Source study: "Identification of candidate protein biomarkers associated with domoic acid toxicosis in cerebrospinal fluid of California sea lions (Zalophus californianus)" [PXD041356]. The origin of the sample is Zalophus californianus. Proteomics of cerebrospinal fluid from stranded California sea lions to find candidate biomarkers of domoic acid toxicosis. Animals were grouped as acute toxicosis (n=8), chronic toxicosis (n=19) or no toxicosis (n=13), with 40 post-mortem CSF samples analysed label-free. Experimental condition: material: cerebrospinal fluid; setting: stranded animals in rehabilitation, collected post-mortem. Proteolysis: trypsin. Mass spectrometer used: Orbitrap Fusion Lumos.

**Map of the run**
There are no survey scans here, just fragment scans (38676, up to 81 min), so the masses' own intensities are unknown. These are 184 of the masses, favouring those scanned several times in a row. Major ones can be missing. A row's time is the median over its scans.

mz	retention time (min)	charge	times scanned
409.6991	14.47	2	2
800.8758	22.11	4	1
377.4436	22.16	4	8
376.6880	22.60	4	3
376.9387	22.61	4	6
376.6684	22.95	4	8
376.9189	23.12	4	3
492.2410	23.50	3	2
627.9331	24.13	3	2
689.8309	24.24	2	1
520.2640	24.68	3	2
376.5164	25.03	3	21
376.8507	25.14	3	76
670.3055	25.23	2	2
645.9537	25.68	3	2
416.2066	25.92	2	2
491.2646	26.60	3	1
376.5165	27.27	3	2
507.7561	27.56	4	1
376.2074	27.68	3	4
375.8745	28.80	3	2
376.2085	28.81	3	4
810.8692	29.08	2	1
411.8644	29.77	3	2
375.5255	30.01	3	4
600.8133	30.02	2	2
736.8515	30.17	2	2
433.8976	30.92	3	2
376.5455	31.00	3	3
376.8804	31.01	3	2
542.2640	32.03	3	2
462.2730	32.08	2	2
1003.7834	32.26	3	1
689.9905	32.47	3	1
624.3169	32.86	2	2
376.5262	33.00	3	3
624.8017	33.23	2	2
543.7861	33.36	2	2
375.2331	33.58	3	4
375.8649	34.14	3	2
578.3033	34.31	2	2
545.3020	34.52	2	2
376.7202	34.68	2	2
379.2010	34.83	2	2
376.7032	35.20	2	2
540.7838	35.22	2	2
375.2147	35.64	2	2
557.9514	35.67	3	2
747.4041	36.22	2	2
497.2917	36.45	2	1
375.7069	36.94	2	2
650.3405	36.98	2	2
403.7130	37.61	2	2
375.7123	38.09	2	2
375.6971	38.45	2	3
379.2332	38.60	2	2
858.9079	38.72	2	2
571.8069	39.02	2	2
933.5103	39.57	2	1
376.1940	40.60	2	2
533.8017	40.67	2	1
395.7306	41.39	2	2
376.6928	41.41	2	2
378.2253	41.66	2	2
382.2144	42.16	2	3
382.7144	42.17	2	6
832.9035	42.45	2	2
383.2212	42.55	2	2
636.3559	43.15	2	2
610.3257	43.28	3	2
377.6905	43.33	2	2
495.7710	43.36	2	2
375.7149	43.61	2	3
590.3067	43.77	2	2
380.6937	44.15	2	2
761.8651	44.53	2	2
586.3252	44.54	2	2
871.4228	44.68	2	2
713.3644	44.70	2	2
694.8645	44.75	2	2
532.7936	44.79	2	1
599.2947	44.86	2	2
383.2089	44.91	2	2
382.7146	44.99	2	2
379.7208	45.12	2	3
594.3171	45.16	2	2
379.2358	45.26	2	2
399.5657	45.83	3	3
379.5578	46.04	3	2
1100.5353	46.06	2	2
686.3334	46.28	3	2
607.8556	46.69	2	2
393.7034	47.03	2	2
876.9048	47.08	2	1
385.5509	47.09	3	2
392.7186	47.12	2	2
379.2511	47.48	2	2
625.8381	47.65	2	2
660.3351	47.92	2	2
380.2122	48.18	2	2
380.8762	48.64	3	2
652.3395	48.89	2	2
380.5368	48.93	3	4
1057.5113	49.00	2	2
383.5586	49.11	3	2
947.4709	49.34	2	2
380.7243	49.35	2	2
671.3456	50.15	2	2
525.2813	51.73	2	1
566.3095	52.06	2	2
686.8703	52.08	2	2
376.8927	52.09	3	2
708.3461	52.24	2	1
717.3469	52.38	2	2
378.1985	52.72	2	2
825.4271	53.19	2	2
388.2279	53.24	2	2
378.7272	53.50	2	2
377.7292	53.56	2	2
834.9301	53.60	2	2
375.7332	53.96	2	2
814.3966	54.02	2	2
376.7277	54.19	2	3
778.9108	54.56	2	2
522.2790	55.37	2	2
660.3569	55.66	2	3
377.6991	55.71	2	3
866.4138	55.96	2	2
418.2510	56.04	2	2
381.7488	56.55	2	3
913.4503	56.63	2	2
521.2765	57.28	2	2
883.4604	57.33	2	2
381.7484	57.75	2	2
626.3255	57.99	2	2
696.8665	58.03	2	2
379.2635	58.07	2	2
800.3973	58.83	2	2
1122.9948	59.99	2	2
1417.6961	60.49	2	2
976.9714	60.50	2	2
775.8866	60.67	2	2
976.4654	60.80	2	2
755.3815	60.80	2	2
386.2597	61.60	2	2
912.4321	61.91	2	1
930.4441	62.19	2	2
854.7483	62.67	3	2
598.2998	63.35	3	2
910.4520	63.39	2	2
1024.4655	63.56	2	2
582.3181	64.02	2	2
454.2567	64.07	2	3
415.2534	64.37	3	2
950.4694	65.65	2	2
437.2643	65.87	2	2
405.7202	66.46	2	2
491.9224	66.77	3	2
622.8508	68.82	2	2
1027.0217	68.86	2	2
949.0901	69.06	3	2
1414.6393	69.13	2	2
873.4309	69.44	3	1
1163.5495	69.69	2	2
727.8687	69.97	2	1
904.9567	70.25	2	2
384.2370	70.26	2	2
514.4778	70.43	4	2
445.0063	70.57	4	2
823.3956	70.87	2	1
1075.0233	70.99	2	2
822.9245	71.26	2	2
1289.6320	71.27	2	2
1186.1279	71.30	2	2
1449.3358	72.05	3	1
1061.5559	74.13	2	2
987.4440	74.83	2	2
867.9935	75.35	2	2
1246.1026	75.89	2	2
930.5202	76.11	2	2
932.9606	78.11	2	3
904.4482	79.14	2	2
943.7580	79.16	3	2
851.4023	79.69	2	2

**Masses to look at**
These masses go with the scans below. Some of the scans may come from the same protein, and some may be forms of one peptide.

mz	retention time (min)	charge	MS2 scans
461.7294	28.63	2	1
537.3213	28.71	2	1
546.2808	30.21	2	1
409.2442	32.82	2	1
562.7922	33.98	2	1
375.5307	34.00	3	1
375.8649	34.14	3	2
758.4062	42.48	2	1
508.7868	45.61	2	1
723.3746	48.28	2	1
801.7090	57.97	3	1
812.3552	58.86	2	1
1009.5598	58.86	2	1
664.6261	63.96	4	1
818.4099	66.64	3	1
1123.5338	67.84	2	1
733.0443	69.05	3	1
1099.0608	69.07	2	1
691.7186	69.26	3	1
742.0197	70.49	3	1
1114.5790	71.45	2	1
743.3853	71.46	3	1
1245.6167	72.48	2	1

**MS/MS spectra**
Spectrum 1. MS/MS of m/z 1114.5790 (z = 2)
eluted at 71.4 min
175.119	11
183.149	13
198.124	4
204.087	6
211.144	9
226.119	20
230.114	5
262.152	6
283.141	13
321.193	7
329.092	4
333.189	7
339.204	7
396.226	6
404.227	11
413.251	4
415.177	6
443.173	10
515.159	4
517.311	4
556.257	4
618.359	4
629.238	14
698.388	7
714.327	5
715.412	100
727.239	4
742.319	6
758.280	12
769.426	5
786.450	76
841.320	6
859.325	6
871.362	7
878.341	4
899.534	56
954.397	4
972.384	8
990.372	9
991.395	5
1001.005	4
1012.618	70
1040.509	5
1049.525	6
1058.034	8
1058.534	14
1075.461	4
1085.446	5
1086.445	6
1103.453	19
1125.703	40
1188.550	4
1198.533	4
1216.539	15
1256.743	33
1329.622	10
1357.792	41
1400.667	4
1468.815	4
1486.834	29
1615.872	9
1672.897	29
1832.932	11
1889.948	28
Ions assigned: 715.41 y7+ | 786.45 y8+ | 1012.62 y10+ | 899.53 y9+ | 1357.79 y13+ | 1125.70 y11+ | 1256.74 y12+ | 1486.83 y14+ | 1672.90 y16+ | 1889.95 y18+ | 226.12 internal PQ | 1103.45 b10+ | 1216.54 b11+ | 1058.53 y20++ iso1 | 629.24 internal PQGC(cam)GE | 283.14 internal PQG | 183.15 a2+ | 404.23 y4+ | 175.12 y1+ | 1832.93 y17+ | 1329.62 b12+ | 443.17 internal PQGC(cam) | 211.14 b2+ | 1615.87 y15+ | 1058.03 y20++ | 698.39 y7-NH3+ | 321.19 b3-H2O+ | 871.36 b8+ | 333.19 y3+ | 339.20 b3+ | 396.23 b4+ | 742.32 b7+ | 1049.53 y20-NH3++ | 262.15 y2+ | 769.43 y8-NH3+ | 1085.45 b10-H2O+ | 714.33 a7+ | 230.11 internal AAS | 954.40 b9-H2O+ | 517.31 y5+ | 556.26 b5+ | 1075.46 a10+ | 1468.82 y14-H2O+ | 1198.53 b11-H2O+ | 1001.01 y19-NH3++ | 1188.55 a11+ | 198.12 internal PQ-CO | 618.36 y6+
Best candidate: LPQGC(cam)GEQ(deam)TMILLAPTLAASR (confidence 99%)
Source protein: Complement C4-B-like (LOC113927201, A0A6J2DQU4)

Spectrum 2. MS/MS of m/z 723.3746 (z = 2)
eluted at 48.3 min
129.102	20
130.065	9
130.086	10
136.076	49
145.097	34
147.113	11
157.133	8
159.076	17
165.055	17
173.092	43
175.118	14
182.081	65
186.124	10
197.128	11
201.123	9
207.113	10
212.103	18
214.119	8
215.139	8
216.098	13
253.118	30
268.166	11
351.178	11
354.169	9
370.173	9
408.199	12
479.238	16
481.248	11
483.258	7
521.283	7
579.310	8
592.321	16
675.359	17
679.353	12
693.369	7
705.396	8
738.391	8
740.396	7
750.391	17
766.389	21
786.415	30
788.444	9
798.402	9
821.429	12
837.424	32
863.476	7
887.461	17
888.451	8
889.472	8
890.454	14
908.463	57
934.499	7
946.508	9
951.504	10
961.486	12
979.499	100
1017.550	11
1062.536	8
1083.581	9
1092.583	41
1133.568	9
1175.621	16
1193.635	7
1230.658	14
Ions assigned: 979.50 b12+ | 182.08 y1+ | 908.46 b11+ | 136.08 imm(Y) | 173.09 internal TA | 1092.58 b13+ | 145.10 internal TA-CO | 837.42 b10+ | 253.12 y2+ | 766.39 b9+ | 212.10 b3-H2O+ | 159.08 b2+ | 1175.62 b14-H2O+ | 890.45 b11-H2O+ | 216.10 internal SAG | 961.49 b12-H2O+ | 351.18 internal AHAA | 197.13 internal TL-H2O | 481.25 b12-H2O++ | 951.50 a12+ | 370.17 b5-H2O+ | 354.17 y3+ | 738.39 a9+ | 888.45 y9+ | 214.12 internal AAA | 215.14 internal TL | 1193.64 b14+ | 483.26 b6-H2O+
Best candidate: ASAGTLGAHAAAITAY (confidence 99%)
Source protein: Complement C4-B-like (LOC113927201, A0A6J2DQU4)

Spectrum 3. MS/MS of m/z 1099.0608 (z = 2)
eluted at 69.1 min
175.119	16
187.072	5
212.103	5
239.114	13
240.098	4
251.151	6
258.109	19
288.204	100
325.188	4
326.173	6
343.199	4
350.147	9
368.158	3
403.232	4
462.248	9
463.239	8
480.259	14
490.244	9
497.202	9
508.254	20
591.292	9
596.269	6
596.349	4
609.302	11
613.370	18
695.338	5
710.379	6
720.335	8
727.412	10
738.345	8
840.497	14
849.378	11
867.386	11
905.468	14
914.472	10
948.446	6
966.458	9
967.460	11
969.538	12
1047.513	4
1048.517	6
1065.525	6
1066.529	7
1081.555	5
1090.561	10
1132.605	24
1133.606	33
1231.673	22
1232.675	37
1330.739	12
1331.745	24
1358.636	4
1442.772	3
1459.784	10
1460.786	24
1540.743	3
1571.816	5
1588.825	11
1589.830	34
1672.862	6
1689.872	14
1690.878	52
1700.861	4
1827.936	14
Ions assigned: 288.20 y2+ | 1133.61 y9+ iso1 | 1132.61 y9+ | 1231.67 y10+ | 508.25 b5+ | 258.11 b3+ | 613.37 y5+ | 175.12 y1+ | 1689.87 y14+ | 480.26 a5+ | 840.50 y7+ | 239.11 internal HT | 969.54 y8+ | 1330.74 y11+ | 867.39 b8+ | 967.46 b9+ iso1 | 849.38 b8-H2O+ | 1588.83 y13+ | 609.30 b6+ | 727.41 y6+ | 1090.56 precursor-NH3++ | 1459.78 y12+ | 591.29 b6-H2O+ | 497.20 internal HTEE | 966.46 b9+ | 490.24 b5-H2O+ | 350.15 internal HTE-H2O | 738.35 b7+ | 720.34 b7-H2O+ | 1066.53 b10+ iso1 | 948.45 b9-H2O+ | 251.15 internal IH | 1672.86 y14-NH3+ | 1065.53 b10+ | 710.38 y6-NH3+ | 326.17 internal PLD | 187.07 b2+ | 212.10 internal NP | 325.19 internal LNP | 240.10 b3-H2O+ | 403.23 y3+ | 1047.51 b10-H2O+ | 368.16 internal HTE
Best candidate: EGAIHTEEVVYELNPLDLR (confidence 99%)
Source protein: Complement C4-B-like (LOC113927201, A0A6J2DQU4)

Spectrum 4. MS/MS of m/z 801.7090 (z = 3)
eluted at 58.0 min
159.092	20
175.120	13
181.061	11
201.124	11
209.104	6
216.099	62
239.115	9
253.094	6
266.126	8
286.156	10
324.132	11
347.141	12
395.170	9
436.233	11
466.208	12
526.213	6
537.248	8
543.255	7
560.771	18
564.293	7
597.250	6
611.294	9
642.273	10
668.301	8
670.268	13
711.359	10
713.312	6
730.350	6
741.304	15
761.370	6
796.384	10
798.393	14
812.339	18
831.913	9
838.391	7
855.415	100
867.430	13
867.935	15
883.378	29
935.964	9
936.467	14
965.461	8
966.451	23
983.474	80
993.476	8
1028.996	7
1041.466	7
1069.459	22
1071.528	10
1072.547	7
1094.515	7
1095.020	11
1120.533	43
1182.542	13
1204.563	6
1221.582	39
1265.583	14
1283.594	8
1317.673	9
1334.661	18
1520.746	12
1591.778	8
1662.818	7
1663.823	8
Ions assigned: 855.42 y8+ | 983.47 y9+ | 216.10 b2+ | 1120.53 y10+ | 1221.58 y11+ | 883.38 b9+ | 966.45 y9-NH3+ | 1069.46 b10+ | 159.09 imm(W) | 560.77 y10++ | 1334.66 y12+ | 812.34 b8+ | 867.94 y16++ iso1 | 741.30 b7+ | 798.39 y7+ | 1265.58 b12-H2O+ | 936.47 y17++ iso1 | 175.12 y1+ | 670.27 b6+ | 1182.54 b11+ | 867.43 y16++ | 347.14 b3+ | 1520.75 y13+ | 436.23 y4+ | 1095.02 y20++ iso1 | 324.13 internal ADH | 711.36 y6+ | 642.27 a6+ | 611.29 y11++ | 239.12 internal TH | 395.17 internal ADHA | 935.96 y17++ | 831.91 y15++ | 1591.78 y14+ | 266.13 internal HQ | 965.46 y9-H2O+ | 993.48 y18++ | 1663.82 y15+ iso1 | 1283.59 b12+ | 564.29 y5+ | 1029.00 y19++ | 838.39 y8-NH3+ | 1094.52 y20++ | 1662.82 y15+ | 1041.47 b20++ | 253.09 internal DH | 209.10 internal HA | 1204.56 y11-NH3+
Best candidate: SQMADHAAAWLTHQGSFQGGFR (confidence 99%)
Source protein: Complement C4-B-like (LOC113927201, A0A6J2DQU4)

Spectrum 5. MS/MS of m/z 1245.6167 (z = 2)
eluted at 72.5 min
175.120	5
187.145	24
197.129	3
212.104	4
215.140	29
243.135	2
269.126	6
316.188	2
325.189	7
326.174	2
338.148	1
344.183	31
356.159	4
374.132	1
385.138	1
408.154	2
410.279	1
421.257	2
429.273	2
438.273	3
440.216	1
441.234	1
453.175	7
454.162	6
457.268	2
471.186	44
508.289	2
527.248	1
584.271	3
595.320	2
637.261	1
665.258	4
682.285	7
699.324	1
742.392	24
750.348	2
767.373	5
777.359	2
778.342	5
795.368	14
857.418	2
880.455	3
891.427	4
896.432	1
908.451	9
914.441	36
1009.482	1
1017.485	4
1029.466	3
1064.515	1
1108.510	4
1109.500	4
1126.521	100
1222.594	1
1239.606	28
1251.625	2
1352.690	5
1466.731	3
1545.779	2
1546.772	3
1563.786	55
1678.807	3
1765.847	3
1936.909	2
Ions assigned: 1126.52 y10+ | 1563.79 y14+ | 471.19 internal PGNSD | 914.44 y8+ | 344.18 b3+ | 215.14 b2+ | 1239.61 y11+ | 742.39 y6+ | 187.15 a2+ | 325.19 internal PNI | 269.13 internal PGN | 175.12 y1+ | 1352.69 y12+ | 356.16 internal PGNS | 1017.49 y19++ | 1109.50 y10-NH3+ | 212.10 internal PN | 1108.51 y10-H2O+ | 1029.47 y9+ | 197.13 b2-H2O+ | 1546.77 y14-NH3+ | 1765.85 y16+ | 1678.81 y15+ | 1466.73 y13+ | 438.27 internal PNII | 243.14 internal LE | 595.32 y5+ | 457.27 b4+ | 326.17 b3-H2O+ | 508.29 y4+ | 1545.78 y14-H2O+ | 429.27 a4+ | 1251.63 b12+ | 421.26 y3+ | 316.19 a3+ | 1936.91 y18+ | 857.42 y7+ | 896.43 y8-H2O+ | 374.13 internal GNSD | 440.22 internal DPNI | 385.14 internal PDGD
Best candidate: TLEIPGNSDPNIIPDGDFSSFVR (confidence 99%)
Source protein: Complement C4-B-like (LOC113927201, A0A6J2DQU4)

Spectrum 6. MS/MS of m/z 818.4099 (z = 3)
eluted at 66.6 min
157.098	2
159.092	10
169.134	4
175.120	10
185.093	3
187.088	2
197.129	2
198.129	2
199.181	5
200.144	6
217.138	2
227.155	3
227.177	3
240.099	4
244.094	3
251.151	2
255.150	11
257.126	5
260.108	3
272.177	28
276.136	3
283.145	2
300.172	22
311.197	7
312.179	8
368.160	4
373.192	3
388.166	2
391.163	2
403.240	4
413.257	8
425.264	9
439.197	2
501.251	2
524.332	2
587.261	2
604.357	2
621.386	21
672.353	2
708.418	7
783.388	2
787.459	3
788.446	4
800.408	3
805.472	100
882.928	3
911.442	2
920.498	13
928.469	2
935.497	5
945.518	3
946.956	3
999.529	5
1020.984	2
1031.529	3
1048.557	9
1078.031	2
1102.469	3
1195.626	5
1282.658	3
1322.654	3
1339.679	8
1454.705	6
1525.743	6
Ions assigned: 805.47 y7+ | 272.18 a2+ | 300.17 b2+ | 621.39 y5+ | 920.50 y8+ | 159.09 imm(W) | 175.12 y1+ | 425.26 y3+ | 1048.56 y9+ | 1339.68 y12+ | 312.18 y2+ | 413.26 b3+ | 708.42 y6+ | 311.20 y5++ | 1454.71 y13+ | 1525.74 y14+ | 257.13 internal QQ | 1195.63 y10+ | 199.18 internal LL-CO | 403.24 y7++ | 788.45 y7-NH3+ | 169.13 internal PV-CO | 244.09 internal QD | 1031.53 y9-NH3+ | 787.46 y7-H2O+ | 227.18 internal LL | 185.09 internal PS | 1322.65 y12-NH3+ | 373.19 internal LMQ | 260.11 internal MQ | 276.14 internal FQ | 800.41 b6+ | 1282.66 y11+ | 946.96 y17-NH3++ | 882.93 y16-NH3++ | 391.16 internal FQD | 524.33 y4+ | 672.35 b5+ | 251.15 internal LH | 604.36 y5-NH3+ | 157.10 internal PS-CO | 388.17 internal MQQ | 1020.98 y18++ | 783.39 b6-NH3+ | 911.44 b7-NH3+ | 928.47 b7+ | 501.25 internal LMQQ | 197.13 internal PV
Best candidate: WLLMQQQADGSFQDPSPVLHR (confidence 99%)
Source protein: Complement C4-B-like (LOC113927201, A0A6J2DQU4)

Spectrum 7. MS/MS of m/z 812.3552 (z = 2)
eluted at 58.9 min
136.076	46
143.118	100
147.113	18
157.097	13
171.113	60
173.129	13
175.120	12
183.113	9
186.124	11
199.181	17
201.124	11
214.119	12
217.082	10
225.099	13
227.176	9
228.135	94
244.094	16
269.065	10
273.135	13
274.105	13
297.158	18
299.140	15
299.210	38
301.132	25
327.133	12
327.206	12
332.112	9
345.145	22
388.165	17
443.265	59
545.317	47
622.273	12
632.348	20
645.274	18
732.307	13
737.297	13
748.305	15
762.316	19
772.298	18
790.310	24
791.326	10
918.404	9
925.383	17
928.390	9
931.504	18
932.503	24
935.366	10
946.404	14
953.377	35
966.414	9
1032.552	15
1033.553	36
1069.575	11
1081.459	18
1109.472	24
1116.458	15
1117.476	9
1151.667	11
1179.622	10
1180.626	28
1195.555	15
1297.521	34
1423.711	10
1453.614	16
Ions assigned: 143.12 a2+ | 228.14 b3+ | 171.11 b2+ | 136.08 imm(Y) | 299.21 a4+ | 1297.52 y10+ | 345.15 y2+ | 645.27 y4+ | 1081.46 y8+ | 388.17 internal SHY | 1453.61 y12+ | 732.31 y5+ | 327.21 b4+ | 332.11 internal SED | 966.41 y7+
Best candidate: AVGVSEDSFSHYYY (confidence 99%)
Source protein: Complement C4-B-like (LOC113927201, A0A6J2DQU4)

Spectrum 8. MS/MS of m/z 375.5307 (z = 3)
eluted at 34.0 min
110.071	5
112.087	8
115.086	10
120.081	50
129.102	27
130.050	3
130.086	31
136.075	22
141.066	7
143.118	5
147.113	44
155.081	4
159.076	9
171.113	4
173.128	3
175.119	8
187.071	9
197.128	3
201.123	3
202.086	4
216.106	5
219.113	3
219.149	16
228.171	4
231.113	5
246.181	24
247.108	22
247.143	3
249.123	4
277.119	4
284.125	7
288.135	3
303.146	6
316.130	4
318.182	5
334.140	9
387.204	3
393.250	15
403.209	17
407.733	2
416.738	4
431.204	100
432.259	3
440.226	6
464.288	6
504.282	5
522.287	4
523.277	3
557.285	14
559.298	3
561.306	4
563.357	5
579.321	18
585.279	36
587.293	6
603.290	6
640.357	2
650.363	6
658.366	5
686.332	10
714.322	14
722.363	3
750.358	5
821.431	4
Ions assigned: 431.20 b3-H2O+ | 120.08 imm(F) | 147.11 y1+ | 585.28 b5-H2O+ | 130.09 y1-NH3+ | 129.10 y1-H2O+ | 246.18 y2+ | 136.08 imm(Y) | 219.15 internal FV-CO | 393.25 y3+ | 714.32 b6-H2O+ | 159.08 internal GE-CO | 334.14 internal GEF | 187.07 internal GE | 112.09 imm(R-NH3) | 284.13 internal PGE | 603.29 b5+ | 440.23 internal RPGE | 504.28 y4-H2O+ | 216.11 b3-H2O++ | 249.12 internal EF-CO | 277.12 internal EF | 155.08 internal PG | 416.74 y7++ | 561.31 y5-H2O+ | 228.17 y2-H2O+ | 316.13 internal GEF-H2O | 197.13 y3++ | 247.14 internal FV | 407.73 y7-H2O++
Best candidate: EYRPGEFVK (confidence 99%)
Source protein: Complement C4-B-like (LOC113927201, A0A6J2DQU4)

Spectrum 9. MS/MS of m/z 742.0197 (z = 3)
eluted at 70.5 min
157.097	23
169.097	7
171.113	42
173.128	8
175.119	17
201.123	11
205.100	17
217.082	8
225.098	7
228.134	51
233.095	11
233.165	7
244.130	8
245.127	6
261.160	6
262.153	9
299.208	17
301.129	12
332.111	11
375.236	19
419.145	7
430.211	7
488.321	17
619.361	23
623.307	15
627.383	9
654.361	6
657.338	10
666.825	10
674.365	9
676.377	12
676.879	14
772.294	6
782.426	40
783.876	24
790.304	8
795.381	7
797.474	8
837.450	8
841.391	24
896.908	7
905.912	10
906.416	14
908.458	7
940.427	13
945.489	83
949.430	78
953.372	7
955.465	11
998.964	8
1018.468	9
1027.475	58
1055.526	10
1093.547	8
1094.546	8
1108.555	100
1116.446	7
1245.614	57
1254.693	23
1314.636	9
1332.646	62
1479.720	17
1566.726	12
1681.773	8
Compared with scan 7, this peptide measures about 600.34 Da heavier. Shared peaks include scan 7's b2+ and b3+. Shifted by that mass: that scan's y2+ to 945.49 (y7+ here), y4+ to 1245.61 (y9+ here), y5+ to 1332.65 (y10+ here), y8+ to 1681.77 (y13+ here).
Ions assigned: 1108.56 y8+ | 945.49 y7+ | 949.43 y15++ | 1332.65 y10+ | 1027.48 y17++ | 1245.61 y9+ | 228.13 b3+ | 171.11 b2+ | 782.43 y6+ | 783.88 y12++ | 841.39 y13++ | 619.36 y5+ | 157.10 internal VG | 375.24 y3+ | 175.12 y1+ | 1479.72 y11+ | 488.32 y4+ | 623.31 y9++ | 906.42 y14++ iso1 | 940.43 y15-H2O++ | 301.13 internal HY | 332.11 internal SED | 201.12 internal LS | 905.91 y14++ | 666.83 y10++ | 262.15 y2+ | 1018.47 y17-H2O++ | 1314.64 y10-H2O+ | 998.96 y16++ | 1681.77 y13+ | 173.13 internal LS-CO | 244.13 internal GVS | 217.08 internal SE | 225.10 internal SH | 896.91 y14-H2O++ | 419.15 internal SEDS | 245.13 y2-NH3+
Best candidate: AVGVSEDSFSHYYYMILSR (confidence 99%)
Source protein: Complement C4-B-like (LOC113927201, A0A6J2DQU4)

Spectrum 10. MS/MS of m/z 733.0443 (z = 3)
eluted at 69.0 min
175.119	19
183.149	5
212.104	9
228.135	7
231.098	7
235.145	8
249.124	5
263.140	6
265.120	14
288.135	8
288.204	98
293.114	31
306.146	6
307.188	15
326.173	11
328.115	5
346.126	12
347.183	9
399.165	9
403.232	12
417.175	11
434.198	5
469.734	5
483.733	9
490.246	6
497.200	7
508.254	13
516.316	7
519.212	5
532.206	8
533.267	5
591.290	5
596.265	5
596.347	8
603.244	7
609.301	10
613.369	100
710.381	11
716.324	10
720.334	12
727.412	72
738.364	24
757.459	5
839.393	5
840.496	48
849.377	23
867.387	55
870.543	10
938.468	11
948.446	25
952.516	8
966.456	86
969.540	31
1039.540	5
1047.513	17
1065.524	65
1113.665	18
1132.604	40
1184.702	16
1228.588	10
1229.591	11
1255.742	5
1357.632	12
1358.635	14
Same neutral mass as scan 3, at another charge and at about the same time. Shared peaks include that scan's y1+, y2+, y3+, y5+, y6+, y7+, y8+ and y9+.
Ions assigned: 613.37 y5+ | 288.20 y2+ | 966.46 b9+ | 727.41 y6+ | 1065.52 b10+ | 867.39 b8+ | 840.50 y7+ | 1132.60 y9+ | 293.11 internal YE | 969.54 y8+ | 948.45 b9-H2O+ | 849.38 b8-H2O+ | 175.12 y1+ | 1047.51 b10-H2O+ | 307.19 y5++ | 265.12 internal YE-CO | 1358.64 b12+ iso1 | 508.25 b5+ | 1357.63 b12+ | 403.23 y3+ | 720.33 b7-H2O+ | 326.17 internal PLD | 710.38 y6-NH3+ | 1229.59 b11+ iso1 | 609.30 b6+ | 1228.59 b11+ | 212.10 internal NP | 483.73 b9++ | 952.52 y8-NH3+ | 235.15 internal VY-CO | 596.35 y5-NH3+ | 516.32 y4+ | 231.10 internal TE | 228.14 internal LN | 497.20 internal HTEE | 490.25 b5-H2O+ | 263.14 internal VY | 839.39 a8+ | 591.29 b6-H2O+ | 434.20 b8++ | 533.27 b10++
Best candidate: EGAIHTEEVVYELNPLDLR (confidence 99%)
Source protein: Complement C4-B-like (LOC113927201, A0A6J2DQU4)

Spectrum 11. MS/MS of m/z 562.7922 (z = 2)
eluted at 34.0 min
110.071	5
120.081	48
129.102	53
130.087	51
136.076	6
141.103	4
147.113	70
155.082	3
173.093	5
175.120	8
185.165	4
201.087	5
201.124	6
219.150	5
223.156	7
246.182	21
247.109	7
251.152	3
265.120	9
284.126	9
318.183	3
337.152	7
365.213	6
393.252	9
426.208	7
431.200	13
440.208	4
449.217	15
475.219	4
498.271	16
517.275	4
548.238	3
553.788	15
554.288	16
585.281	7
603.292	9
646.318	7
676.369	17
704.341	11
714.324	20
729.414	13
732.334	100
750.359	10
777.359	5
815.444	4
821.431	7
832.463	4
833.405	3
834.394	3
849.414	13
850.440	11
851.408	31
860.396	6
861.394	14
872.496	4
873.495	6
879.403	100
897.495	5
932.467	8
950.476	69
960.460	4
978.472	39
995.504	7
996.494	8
The same neutral mass as scan 8, in a different charge state and at about the same time. The peaks in common include scan 8's b5+, y1+, y2+ and y3+.
Ions assigned: 732.33 b6+ | 879.40 b7+ | 147.11 y1+ | 950.48 a8+ | 129.10 y1-H2O+ | 130.09 y1-NH3+ | 120.08 imm(F) | 978.47 b8+ | 851.41 a7+ | 246.18 y2+ | 714.32 b6-H2O+ | 676.37 y6+ | 498.27 y8++ | 554.29 precursor-H2O++ iso1 | 449.22 b3+ | 553.79 precursor-H2O++ | 861.39 b7-H2O+ | 704.34 a6+ | 393.25 y3+ | 603.29 b5+ | 265.12 a2+ | 284.13 internal PGE | 585.28 b5-H2O+ | 136.08 imm(Y) | 960.46 b8-H2O+ | 440.21 b7++ | 832.46 y7+ | 815.44 y7-NH3+ | 155.08 internal PG
Best candidate: EYRPGEFVK (confidence 99%)
Source protein: Complement C4-B-like (LOC113927201, A0A6J2DQU4)

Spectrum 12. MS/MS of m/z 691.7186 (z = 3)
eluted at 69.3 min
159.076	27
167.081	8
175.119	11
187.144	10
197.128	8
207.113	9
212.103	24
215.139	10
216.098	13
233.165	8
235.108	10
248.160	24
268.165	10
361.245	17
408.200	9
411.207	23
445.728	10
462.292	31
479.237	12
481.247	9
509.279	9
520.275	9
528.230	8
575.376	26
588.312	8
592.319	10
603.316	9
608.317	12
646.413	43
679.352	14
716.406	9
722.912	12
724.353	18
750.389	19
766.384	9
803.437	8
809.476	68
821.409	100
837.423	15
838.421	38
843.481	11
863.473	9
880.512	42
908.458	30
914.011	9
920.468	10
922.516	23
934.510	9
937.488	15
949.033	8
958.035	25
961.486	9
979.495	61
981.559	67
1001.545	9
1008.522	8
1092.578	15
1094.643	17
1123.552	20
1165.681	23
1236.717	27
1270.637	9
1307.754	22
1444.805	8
Compared with scan 2, the neutral mass is about 627.40 Da heavier. Shared peaks include scan 2's b2+, b9+, b10+, b11+, b12+ and b13+. Shifted by that mass: scan 2's y1+ to 809.48 (y7+ here), y2+ to 880.51 (y8+ here), y3+ to 981.56 (y9+ here).
Ions assigned: 809.48 y7+ | 981.56 y9+ | 979.50 b12+ | 646.41 y6+ | 880.51 y8+ | 462.29 y4+ | 908.46 b11+ | 159.08 b2+ | 1236.72 y12+ | 575.38 y5+ | 958.04 y20++ | 212.10 b3-H2O+ | 248.16 y2+ | 922.52 y19++ | 1165.68 y11+ | 1307.75 y13+ | 1094.64 y10+ | 361.25 y3+ | 837.42 b10+ | 1092.58 b13+ | 216.10 internal SAG | 722.91 y14++ | 843.48 y17++ | 235.11 internal AY | 215.14 internal TL | 187.14 internal TL-CO | 445.73 b11-H2O++ | 481.25 b12-H2O++ | 1001.55 y21++ | 961.49 b12-H2O+ | 207.11 internal AY-CO | 914.01 y19-NH3++ | 766.38 b9+ | 588.31 b14-H2O++ | 949.03 y20-H2O++ | 197.13 internal TL-H2O | 1444.81 y14+
Best candidate: ASAGTLGAHAAAITAYALTLTK (confidence 99%)
Source protein: Complement C4-B-like (LOC113927201, A0A6J2DQU4)
Likely also present: IFDAVGFTFPNR (2+), giving 175.12 y1+ | 603.32 b6+ | 838.42 y7+ | 937.49 y8+ | 1008.52 y9+ | 1123.55 y10+

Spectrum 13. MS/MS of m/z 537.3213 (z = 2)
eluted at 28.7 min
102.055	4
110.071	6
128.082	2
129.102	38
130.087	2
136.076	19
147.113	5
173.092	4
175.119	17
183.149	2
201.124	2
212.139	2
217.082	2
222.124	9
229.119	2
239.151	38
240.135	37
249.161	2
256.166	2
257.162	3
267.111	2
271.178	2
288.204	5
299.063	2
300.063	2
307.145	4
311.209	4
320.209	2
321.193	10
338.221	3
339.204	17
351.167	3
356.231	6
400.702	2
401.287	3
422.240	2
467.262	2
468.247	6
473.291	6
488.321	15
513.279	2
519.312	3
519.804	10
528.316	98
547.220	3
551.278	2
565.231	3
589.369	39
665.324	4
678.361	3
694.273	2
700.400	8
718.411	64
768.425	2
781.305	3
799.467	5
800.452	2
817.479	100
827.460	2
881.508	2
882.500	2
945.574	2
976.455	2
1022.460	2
Ions assigned: 817.48 y7+ | 528.32 precursor-H2O++ | 718.41 y6+ | 589.37 y5+ | 239.15 b2-H2O+ | 240.14 b2-NH3+ | 339.20 b3-NH3+ | 175.12 y1+ | 488.32 y4+ | 700.40 y6-H2O+ | 473.29 y8++ | 468.25 b4-NH3+ | 356.23 b3+ | 288.20 y2+ | 799.47 y7-H2O+ | 102.06 imm(E) | 338.22 b3-H2O+ | 401.29 y3+ | 257.16 b2+ | 467.26 b4-H2O+ | 271.18 y2-NH3+ | 945.57 y8+ | 229.12 internal VE | 800.45 y7-NH3+ | 881.51 b8-H2O+ | 768.43 b7-H2O+ | 201.12 internal SI | 882.50 b8-NH3+
Best candidate: QKVETSIIR (confidence 99%)
Source protein: Complement C4-B-like (LOC113927201, A0A6J2DQU4)
Likely also present: IIHEDGYSEEEC(cam)K (3+), giving 147.11 y1+ | 307.15 y2+ | 565.23 y4+ | 665.32 b6+ | 694.27 y5+ | 781.31 y6+

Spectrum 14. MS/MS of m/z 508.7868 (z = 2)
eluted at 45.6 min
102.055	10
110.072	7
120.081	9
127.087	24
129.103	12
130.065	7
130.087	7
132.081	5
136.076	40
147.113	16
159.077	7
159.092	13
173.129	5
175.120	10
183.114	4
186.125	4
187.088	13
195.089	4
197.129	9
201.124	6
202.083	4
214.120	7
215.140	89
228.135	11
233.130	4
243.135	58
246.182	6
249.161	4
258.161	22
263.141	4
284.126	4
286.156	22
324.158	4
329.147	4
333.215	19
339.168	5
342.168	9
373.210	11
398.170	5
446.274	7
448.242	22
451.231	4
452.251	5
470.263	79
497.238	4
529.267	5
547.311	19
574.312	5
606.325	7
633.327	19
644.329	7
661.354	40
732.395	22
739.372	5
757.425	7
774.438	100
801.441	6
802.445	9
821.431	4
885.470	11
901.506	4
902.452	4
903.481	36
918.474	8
Ions assigned: 774.44 y7+ | 215.14 a2+ | 470.26 b4+ | 243.14 b2+ | 661.35 y6+ | 903.48 y8+ | 448.24 y4+ | 333.22 y3+ | 547.31 y5+ | 147.11 y1+ | 129.10 y1-H2O+ | 228.14 internal LN | 885.47 y8-H2O+ | 102.06 imm(E) | 130.09 y1-NH3+ | 214.12 internal NV | 644.33 y6-NH3+ | 246.18 y2+ | 186.13 internal NV-CO | 329.15 internal NVD
Best candidate: LELNVDSVK (confidence 99%)
Source protein: Complement C4-B-like (LOC113927201, A0A6J2DQU4)
Likely also present: VWVYPPEK (2+), giving 286.16 b2+ | 373.21 y3+ | 633.33 y5+ | 732.40 y6+ | 918.47 y7+

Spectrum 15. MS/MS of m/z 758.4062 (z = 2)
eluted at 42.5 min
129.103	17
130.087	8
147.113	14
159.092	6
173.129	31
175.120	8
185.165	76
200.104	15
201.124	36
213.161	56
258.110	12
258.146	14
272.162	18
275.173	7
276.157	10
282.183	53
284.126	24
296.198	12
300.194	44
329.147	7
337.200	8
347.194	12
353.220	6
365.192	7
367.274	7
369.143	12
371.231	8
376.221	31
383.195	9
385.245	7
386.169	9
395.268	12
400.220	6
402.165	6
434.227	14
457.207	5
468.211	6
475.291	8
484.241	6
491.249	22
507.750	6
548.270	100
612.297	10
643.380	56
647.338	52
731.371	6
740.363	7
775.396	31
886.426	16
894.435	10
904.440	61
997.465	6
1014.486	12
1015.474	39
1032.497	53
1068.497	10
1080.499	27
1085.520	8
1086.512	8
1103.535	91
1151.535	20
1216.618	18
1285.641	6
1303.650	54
Ions assigned: 548.27 y6+ | 1103.54 y11+ | 185.17 a2+ | 904.44 y9+ | 213.16 b2+ | 1303.65 y13+ | 1032.50 y10+ | 282.18 b3-H2O+ | 647.34 y7+ | 300.19 b3+ | 1015.47 y10-NH3+ | 201.12 internal LS | 775.40 y8+ | 173.13 internal LS-CO | 491.25 y5+ | 272.16 internal SLA | 1216.62 y12+ | 129.10 y1-H2O+ | 886.43 y9-H2O+ | 200.10 internal AQ | 434.23 y4+ | 147.11 y1+ | 258.15 y2-H2O+ | 1014.49 y10-H2O+ | 347.19 y3+ | 258.11 internal QE | 395.27 b4-H2O+ | 276.16 y2+ | 386.17 internal QEQ | 130.09 y1-NH3+ | 1086.51 y11-NH3+ | 1085.52 y11-H2O+ | 329.15 internal AQE | 385.25 internal LSLA | 1285.64 y13-H2O+ | 507.75 y10-H2O++ | 400.22 internal SLAQ | 457.21 internal AQEQ
Best candidate: VLSLAQEQVGGSAEK (confidence 99%)
Source protein: Complement C4-B-like (LOC113927201, A0A6J2DQU4)

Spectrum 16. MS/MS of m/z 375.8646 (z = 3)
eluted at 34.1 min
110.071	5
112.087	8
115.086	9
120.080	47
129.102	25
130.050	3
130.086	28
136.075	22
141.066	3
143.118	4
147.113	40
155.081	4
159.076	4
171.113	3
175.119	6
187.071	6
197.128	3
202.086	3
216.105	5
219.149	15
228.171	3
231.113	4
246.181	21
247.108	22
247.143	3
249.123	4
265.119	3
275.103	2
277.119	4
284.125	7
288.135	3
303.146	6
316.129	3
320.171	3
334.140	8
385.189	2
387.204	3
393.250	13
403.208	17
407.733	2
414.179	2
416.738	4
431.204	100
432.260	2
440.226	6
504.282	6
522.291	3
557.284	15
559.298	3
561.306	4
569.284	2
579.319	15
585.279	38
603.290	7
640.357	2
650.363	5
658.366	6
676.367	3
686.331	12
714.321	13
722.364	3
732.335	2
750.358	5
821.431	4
Ions assigned: 431.20 b3-H2O+ | 120.08 imm(F) | 147.11 y1+ | 585.28 b5-H2O+ | 130.09 y1-NH3+ | 129.10 y1-H2O+ | 136.08 imm(Y) | 246.18 y2+ | 579.32 y5+ | 219.15 internal FV-CO | 714.32 b6-H2O+ | 393.25 y3+ | 334.14 internal GEF | 112.09 imm(R-NH3) | 603.29 b5+ | 284.13 internal PGE | 440.23 internal RPGE | 187.07 internal GE | 504.28 y4-H2O+ | 216.11 b3-H2O++ | 561.31 y5-H2O+ | 159.08 internal GE-CO | 249.12 internal EF-CO | 277.12 internal EF | 416.74 y7++ | 155.08 internal PG | 228.17 y2-H2O+ | 197.13 y3++ | 316.13 internal GEF-H2O | 676.37 y6+ | 320.17 internal YR | 247.14 internal FV | 265.12 a2+ | 522.29 y4+ | 732.34 b6+ | 275.10 b2-H2O+ | 407.73 y7-H2O++
Best candidate: EYRPGEFVK as its M+1 isotope (confidence 99%)
Source protein: Complement C4-B-like (LOC113927201, A0A6J2DQU4)

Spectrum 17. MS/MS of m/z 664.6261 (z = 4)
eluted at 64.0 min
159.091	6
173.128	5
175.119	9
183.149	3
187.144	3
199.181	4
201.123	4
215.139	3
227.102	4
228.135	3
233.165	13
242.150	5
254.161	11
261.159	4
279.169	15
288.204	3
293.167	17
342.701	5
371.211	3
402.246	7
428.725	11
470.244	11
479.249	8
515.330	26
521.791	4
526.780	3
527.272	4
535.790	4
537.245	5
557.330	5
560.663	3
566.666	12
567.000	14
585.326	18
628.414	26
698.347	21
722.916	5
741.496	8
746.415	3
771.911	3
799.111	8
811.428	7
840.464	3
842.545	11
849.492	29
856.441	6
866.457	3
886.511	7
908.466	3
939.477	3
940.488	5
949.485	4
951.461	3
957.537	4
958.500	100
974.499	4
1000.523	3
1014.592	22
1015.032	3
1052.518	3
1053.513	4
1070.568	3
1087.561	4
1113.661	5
Ions assigned: 958.50 b8+ | 849.49 y15++ | 628.41 y5+ | 515.33 y4+ | 1014.59 y9+ | 585.33 internal PRPPH | 567.00 y15+++ iso1 | 233.17 a2+ | 566.67 y15+++ | 842.55 y7+ | 254.16 internal RP | 175.12 y1+ | 741.50 y6+ | 799.11 y21+++ | 402.25 y3+ | 722.92 y13++ | 173.13 internal LS-CO | 1113.66 y10+ | 940.49 b8-H2O+ | 557.33 y10++ | 201.12 internal LS | 949.49 b17-NH3++ | 261.16 b2+ | 746.42 b6+ | 215.14 internal TL | 771.91 b13++ | 288.20 y2+ | 187.14 internal TL-CO | 228.14 internal LN
Best candidate: FLSIERPDPRPPHVGDTLILNLR (confidence 99%)
Source protein: Complement C4-B-like (LOC113927201, A0A6J2DQU4)

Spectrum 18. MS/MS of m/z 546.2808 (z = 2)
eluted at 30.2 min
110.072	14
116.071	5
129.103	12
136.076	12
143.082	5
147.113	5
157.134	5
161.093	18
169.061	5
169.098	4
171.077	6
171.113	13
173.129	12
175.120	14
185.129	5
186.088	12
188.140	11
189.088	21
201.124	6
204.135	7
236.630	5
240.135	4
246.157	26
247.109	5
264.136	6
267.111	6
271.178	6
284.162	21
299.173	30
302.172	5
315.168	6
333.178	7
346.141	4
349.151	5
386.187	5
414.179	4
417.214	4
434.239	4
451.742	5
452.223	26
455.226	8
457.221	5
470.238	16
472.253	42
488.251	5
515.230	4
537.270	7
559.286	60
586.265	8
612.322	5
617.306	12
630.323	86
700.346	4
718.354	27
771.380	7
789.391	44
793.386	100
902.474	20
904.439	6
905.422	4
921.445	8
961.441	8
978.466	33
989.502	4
Ions assigned: 793.39 y7+ | 630.32 y6+ | 559.29 y5+ | 472.25 y4+ | 978.47 y9+ | 299.17 b3+ | 452.22 y8-H2O++ | 246.16 y2+ | 175.12 y1+ | 171.11 b2+ | 136.08 imm(Y) | 186.09 internal GQ | 961.44 y9-NH3+ | 455.23 y4-NH3+ | 921.45 y8+ | 537.27 precursor-H2O++ | 271.18 a3+ | 349.15 internal GQY
Best candidate: LGQYASPEAR (confidence 99%)
Source protein: Complement C4-B-like (LOC113927201, A0A6J2DQU4)
Likely also present: TSLATFHEGK (2+), giving 147.11 y1+ | 189.09 b2+ | 204.14 y2+ | 302.17 b3+ | 333.18 y3+ | 470.24 y4+ | 617.31 y5+ | 718.35 y6+ | 789.39 y7+ | 902.47 y8+ | 989.50 y9+

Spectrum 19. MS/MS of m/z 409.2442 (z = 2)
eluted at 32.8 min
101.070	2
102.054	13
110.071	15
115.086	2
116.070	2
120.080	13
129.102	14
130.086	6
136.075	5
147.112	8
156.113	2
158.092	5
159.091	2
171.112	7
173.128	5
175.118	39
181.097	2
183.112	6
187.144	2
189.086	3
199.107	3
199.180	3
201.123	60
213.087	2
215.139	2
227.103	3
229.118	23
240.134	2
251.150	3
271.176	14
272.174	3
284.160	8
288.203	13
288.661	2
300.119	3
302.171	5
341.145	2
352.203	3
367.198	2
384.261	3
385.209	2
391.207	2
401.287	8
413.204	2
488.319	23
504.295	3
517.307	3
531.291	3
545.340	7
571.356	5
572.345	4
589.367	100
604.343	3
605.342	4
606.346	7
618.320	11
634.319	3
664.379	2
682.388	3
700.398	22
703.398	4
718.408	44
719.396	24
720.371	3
Against scan 13, this peptide measures about 256.15 Da lighter. The peaks in common include scan 13's y1+, y2+, y3+, y4+, y5+ and y6+.
Ions assigned: 589.37 y5+ | 201.12 a2+ | 718.41 y6+ | 175.12 y1+ | 229.12 b2+ | 488.32 y4+ | 700.40 y6-H2O+ | 271.18 y2-NH3+ | 288.20 y2+ | 102.05 imm(E) | 401.29 y3+ | 571.36 y5-H2O+ | 302.17 a3+ | 158.09 y1-NH3+ | 572.35 y5-NH3+ | 189.09 internal TS | 384.26 y3-NH3+
Best candidate: VETSIIR (confidence 99%)
Source protein: Complement C4-B-like (LOC113927201, A0A6J2DQU4)

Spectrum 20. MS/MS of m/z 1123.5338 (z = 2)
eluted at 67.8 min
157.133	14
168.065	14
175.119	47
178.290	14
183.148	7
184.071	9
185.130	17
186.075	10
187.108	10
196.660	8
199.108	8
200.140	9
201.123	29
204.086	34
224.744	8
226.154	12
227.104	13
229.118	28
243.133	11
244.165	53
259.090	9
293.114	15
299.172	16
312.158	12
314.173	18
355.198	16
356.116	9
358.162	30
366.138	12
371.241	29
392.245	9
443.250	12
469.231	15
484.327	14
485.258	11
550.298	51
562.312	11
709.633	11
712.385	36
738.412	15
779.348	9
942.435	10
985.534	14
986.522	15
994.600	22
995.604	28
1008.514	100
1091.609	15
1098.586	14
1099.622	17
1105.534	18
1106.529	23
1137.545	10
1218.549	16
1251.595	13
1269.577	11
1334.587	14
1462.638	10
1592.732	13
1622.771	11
Ions assigned: 175.12 y1+ | 371.24 y3+ | 314.17 b3+ | 185.13 b2+ | 1218.55 y10+ | 157.13 a2+ | 484.33 y4+ | 1462.64 y12+
Best candidate: ALEVLQEEDLM(ox)DEDDIPVR as its M+1 isotope (confidence 70%)
Source protein: Complement C4-B-like (LOC113927201, A0A6J2DQU4), if the peptide is right

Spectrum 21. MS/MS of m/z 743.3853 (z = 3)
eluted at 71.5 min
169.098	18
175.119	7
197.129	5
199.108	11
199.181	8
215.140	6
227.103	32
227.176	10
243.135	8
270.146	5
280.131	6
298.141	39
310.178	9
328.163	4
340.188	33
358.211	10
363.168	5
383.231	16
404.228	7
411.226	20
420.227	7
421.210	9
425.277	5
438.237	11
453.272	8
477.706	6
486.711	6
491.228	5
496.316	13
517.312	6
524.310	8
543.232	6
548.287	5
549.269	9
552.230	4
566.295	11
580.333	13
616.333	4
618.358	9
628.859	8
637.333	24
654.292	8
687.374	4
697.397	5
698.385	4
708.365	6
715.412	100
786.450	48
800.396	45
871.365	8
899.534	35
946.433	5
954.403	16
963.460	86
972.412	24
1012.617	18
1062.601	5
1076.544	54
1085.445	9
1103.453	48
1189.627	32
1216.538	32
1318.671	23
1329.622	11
Same neutral mass as scan 1, at another charge and at about the same time. A modification may sit on another residue here, which would move the fragments between the two sites. The peaks in common include that scan's y1+, y4+, y5+, y6+, y7+, y8+, y9+ and y10+.
Ions assigned: 715.41 y7+ | 786.45 y8+ | 1103.45 b10+ | 899.53 y9+ | 340.19 b3+ | 227.10 internal PQ(deam) | 1216.54 b11+ | 972.41 b9+ | 1012.62 y10+ | 169.10 internal AP | 383.23 internal LAPT | 954.40 b9-H2O+ | 199.11 internal PT | 1329.62 b12+ | 358.21 y7++ | 227.18 internal IL | 1085.45 b10-H2O+ | 618.36 y6+ | 199.18 internal IL-CO | 871.37 b8+ | 175.12 y1+ | 404.23 y4+ | 517.31 y5+ | 215.14 internal TL | 197.13 internal TL-H2O | 697.40 y7-H2O+ | 270.15 internal APT | 698.39 y7-NH3+
Best candidate: LPQ(deam)GC(cam)GEQTMILLAPTLAASR (confidence 90%); LPQGC(cam)GEQ(deam)TMILLAPTLAASR (confidence 5%)
These differ only in where the modification sits.
Source protein: Complement C4-B-like (LOC113927201, A0A6J2DQU4)

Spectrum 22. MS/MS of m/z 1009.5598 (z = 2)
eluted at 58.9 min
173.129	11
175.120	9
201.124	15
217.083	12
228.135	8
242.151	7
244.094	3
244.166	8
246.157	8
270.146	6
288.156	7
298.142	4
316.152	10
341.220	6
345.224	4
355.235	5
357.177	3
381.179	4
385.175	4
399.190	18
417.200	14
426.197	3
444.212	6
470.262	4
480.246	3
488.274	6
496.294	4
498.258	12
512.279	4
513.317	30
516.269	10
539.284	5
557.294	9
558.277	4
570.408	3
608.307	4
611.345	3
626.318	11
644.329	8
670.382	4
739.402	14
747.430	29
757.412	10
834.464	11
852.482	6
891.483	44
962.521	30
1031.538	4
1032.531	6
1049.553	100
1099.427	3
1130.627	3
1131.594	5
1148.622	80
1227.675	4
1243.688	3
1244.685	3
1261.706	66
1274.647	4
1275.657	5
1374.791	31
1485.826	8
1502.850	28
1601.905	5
Ions assigned: 1049.55 y11+ | 1148.62 y12+ | 1261.71 y13+ | 891.48 y9+ | 1374.79 y14+ | 513.32 y5+ | 962.52 y10+ | 747.43 y7+ | 1502.85 y15+ | 399.19 b4-H2O+ | 201.12 b2+ | 417.20 b4+ | 739.40 b7-H2O+ | 498.26 b5-H2O+ | 217.08 internal SE | 834.46 y8+ | 173.13 a2+ | 626.32 b6-H2O+ | 516.27 b5+ | 316.15 internal SEV | 757.41 b7+ | 175.12 y1+ | 1485.83 y15-NH3+ | 644.33 b6+ | 228.14 internal VQ | 246.16 y2+ | 288.16 b3+ | 242.15 internal QL | 341.22 internal VQL | 270.15 b3-H2O+ | 444.21 internal SEVQ | 488.27 a5+ | 1032.53 y11-NH3+ | 852.48 b8-H2O+ | 355.24 internal QLL | 1601.91 y16+ | 1131.59 y12-NH3+ | 345.22 y3+ | 496.29 y5-NH3+ | 1031.54 y11-H2O+ | 298.14 internal SEV-H2O | 470.26 internal EVQL | 1244.69 y13-NH3+ | 1243.69 y13-H2O+ | 357.18 internal EVQ
Best candidate: SISEVQLLVSAGSPHPAVAR (confidence 99%)
Source protein: Complement C4-B-like (LOC113927201, A0A6J2DQU4)

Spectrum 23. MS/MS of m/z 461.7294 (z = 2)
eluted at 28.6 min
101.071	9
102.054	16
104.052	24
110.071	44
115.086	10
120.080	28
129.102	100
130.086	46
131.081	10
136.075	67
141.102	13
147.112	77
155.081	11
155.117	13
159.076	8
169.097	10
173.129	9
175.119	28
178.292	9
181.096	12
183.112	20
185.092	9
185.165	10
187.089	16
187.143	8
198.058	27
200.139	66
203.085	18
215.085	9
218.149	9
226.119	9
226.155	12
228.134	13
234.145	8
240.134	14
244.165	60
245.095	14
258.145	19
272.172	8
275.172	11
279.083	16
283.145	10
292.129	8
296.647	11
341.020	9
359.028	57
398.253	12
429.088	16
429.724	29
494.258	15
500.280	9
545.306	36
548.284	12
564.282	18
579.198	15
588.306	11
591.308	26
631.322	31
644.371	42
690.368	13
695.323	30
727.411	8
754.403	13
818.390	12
Ions assigned: 129.10 y1-H2O+ | 147.11 y1+ | 200.14 a2+ | 130.09 y1-NH3+ | 631.32 y6-CH4SO+ | 695.32 y6+ | 104.05 imm(M) | 258.15 y2-NH3+ | 564.28 y5+ | 228.13 b2+ | 275.17 y2+ | 101.07 imm(Q) | 500.28 y5-CH4SO+
Best candidate: NLMAM(ox)AQK (confidence 85%); NLM(ox)AMAQK (confidence 10%)
These differ only in where the modification sits.
Source protein: Complement C4-B-like (LOC113927201, A0A6J2DQU4)

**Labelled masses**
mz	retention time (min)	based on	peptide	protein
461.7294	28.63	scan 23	NLMAM(ox)AQK (site uncertain)	Complement C4-B-like (A0A6J2DQU4)
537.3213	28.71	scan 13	QKVETSIIR	Complement C4-B-like (A0A6J2DQU4)
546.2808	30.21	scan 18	LGQYASPEAR	Complement C4-B-like (A0A6J2DQU4)
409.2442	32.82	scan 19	VETSIIR	Complement C4-B-like (A0A6J2DQU4)
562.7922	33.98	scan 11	EYRPGEFVK	Complement C4-B-like (A0A6J2DQU4)
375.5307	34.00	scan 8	EYRPGEFVK	Complement C4-B-like (A0A6J2DQU4)
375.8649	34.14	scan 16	EYRPGEFVK as its M+1 isotope	Complement C4-B-like (A0A6J2DQU4)
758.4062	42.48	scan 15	VLSLAQEQVGGSAEK	Complement C4-B-like (A0A6J2DQU4)
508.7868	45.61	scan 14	LELNVDSVK	Complement C4-B-like (A0A6J2DQU4)
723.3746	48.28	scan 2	ASAGTLGAHAAAITAY	Complement C4-B-like (A0A6J2DQU4)
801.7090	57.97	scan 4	SQMADHAAAWLTHQGSFQGGFR	Complement C4-B-like (A0A6J2DQU4)
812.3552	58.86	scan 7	AVGVSEDSFSHYYY	Complement C4-B-like (A0A6J2DQU4)
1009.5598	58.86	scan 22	SISEVQLLVSAGSPHPAVAR	Complement C4-B-like (A0A6J2DQU4)
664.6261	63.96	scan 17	FLSIERPDPRPPHVGDTLILNLR	Complement C4-B-like (A0A6J2DQU4)
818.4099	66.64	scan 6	WLLMQQQADGSFQDPSPVLHR	Complement C4-B-like (A0A6J2DQU4)
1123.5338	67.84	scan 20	ALEVLQEEDLM(ox)DEDDIPVR as its M+1 isotope (uncertain)	Complement C4-B-like (A0A6J2DQU4), if the peptide is right
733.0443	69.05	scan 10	EGAIHTEEVVYELNPLDLR	Complement C4-B-like (A0A6J2DQU4)
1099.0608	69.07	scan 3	EGAIHTEEVVYELNPLDLR	Complement C4-B-like (A0A6J2DQU4)
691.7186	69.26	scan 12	ASAGTLGAHAAAITAYALTLTK	Complement C4-B-like (A0A6J2DQU4)
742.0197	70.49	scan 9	AVGVSEDSFSHYYYMILSR	Complement C4-B-like (A0A6J2DQU4)
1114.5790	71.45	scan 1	LPQGC(cam)GEQ(deam)TMILLAPTLAASR	Complement C4-B-like (A0A6J2DQU4)
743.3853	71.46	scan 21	LPQ(deam)GC(cam)GEQTMILLAPTLAASR (site uncertain)	Complement C4-B-like (A0A6J2DQU4)
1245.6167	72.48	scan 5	TLEIPGNSDPNIIPDGDFSSFVR	Complement C4-B-like (A0A6J2DQU4)

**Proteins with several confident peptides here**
- Scans 1, 2, 3, 4, 5, 6, 7, 8, 9, 10, 11, 12, 13, 14, 15, 16, 17, 18, 19, 21, 22 and 23: 18 peptides of Complement C4-B-like (LOC113927201, A0A6J2DQU4). These scans cover residues 438-457, 470-511, 570-587, 689-698, 934-952, 955-977, 1004-1024, 1083-1097, 1104-1124, 1164-1172, 1181-1202, 1214-1221 and 1277-1298 of its 1742 residues. Scan 20 may belong here too.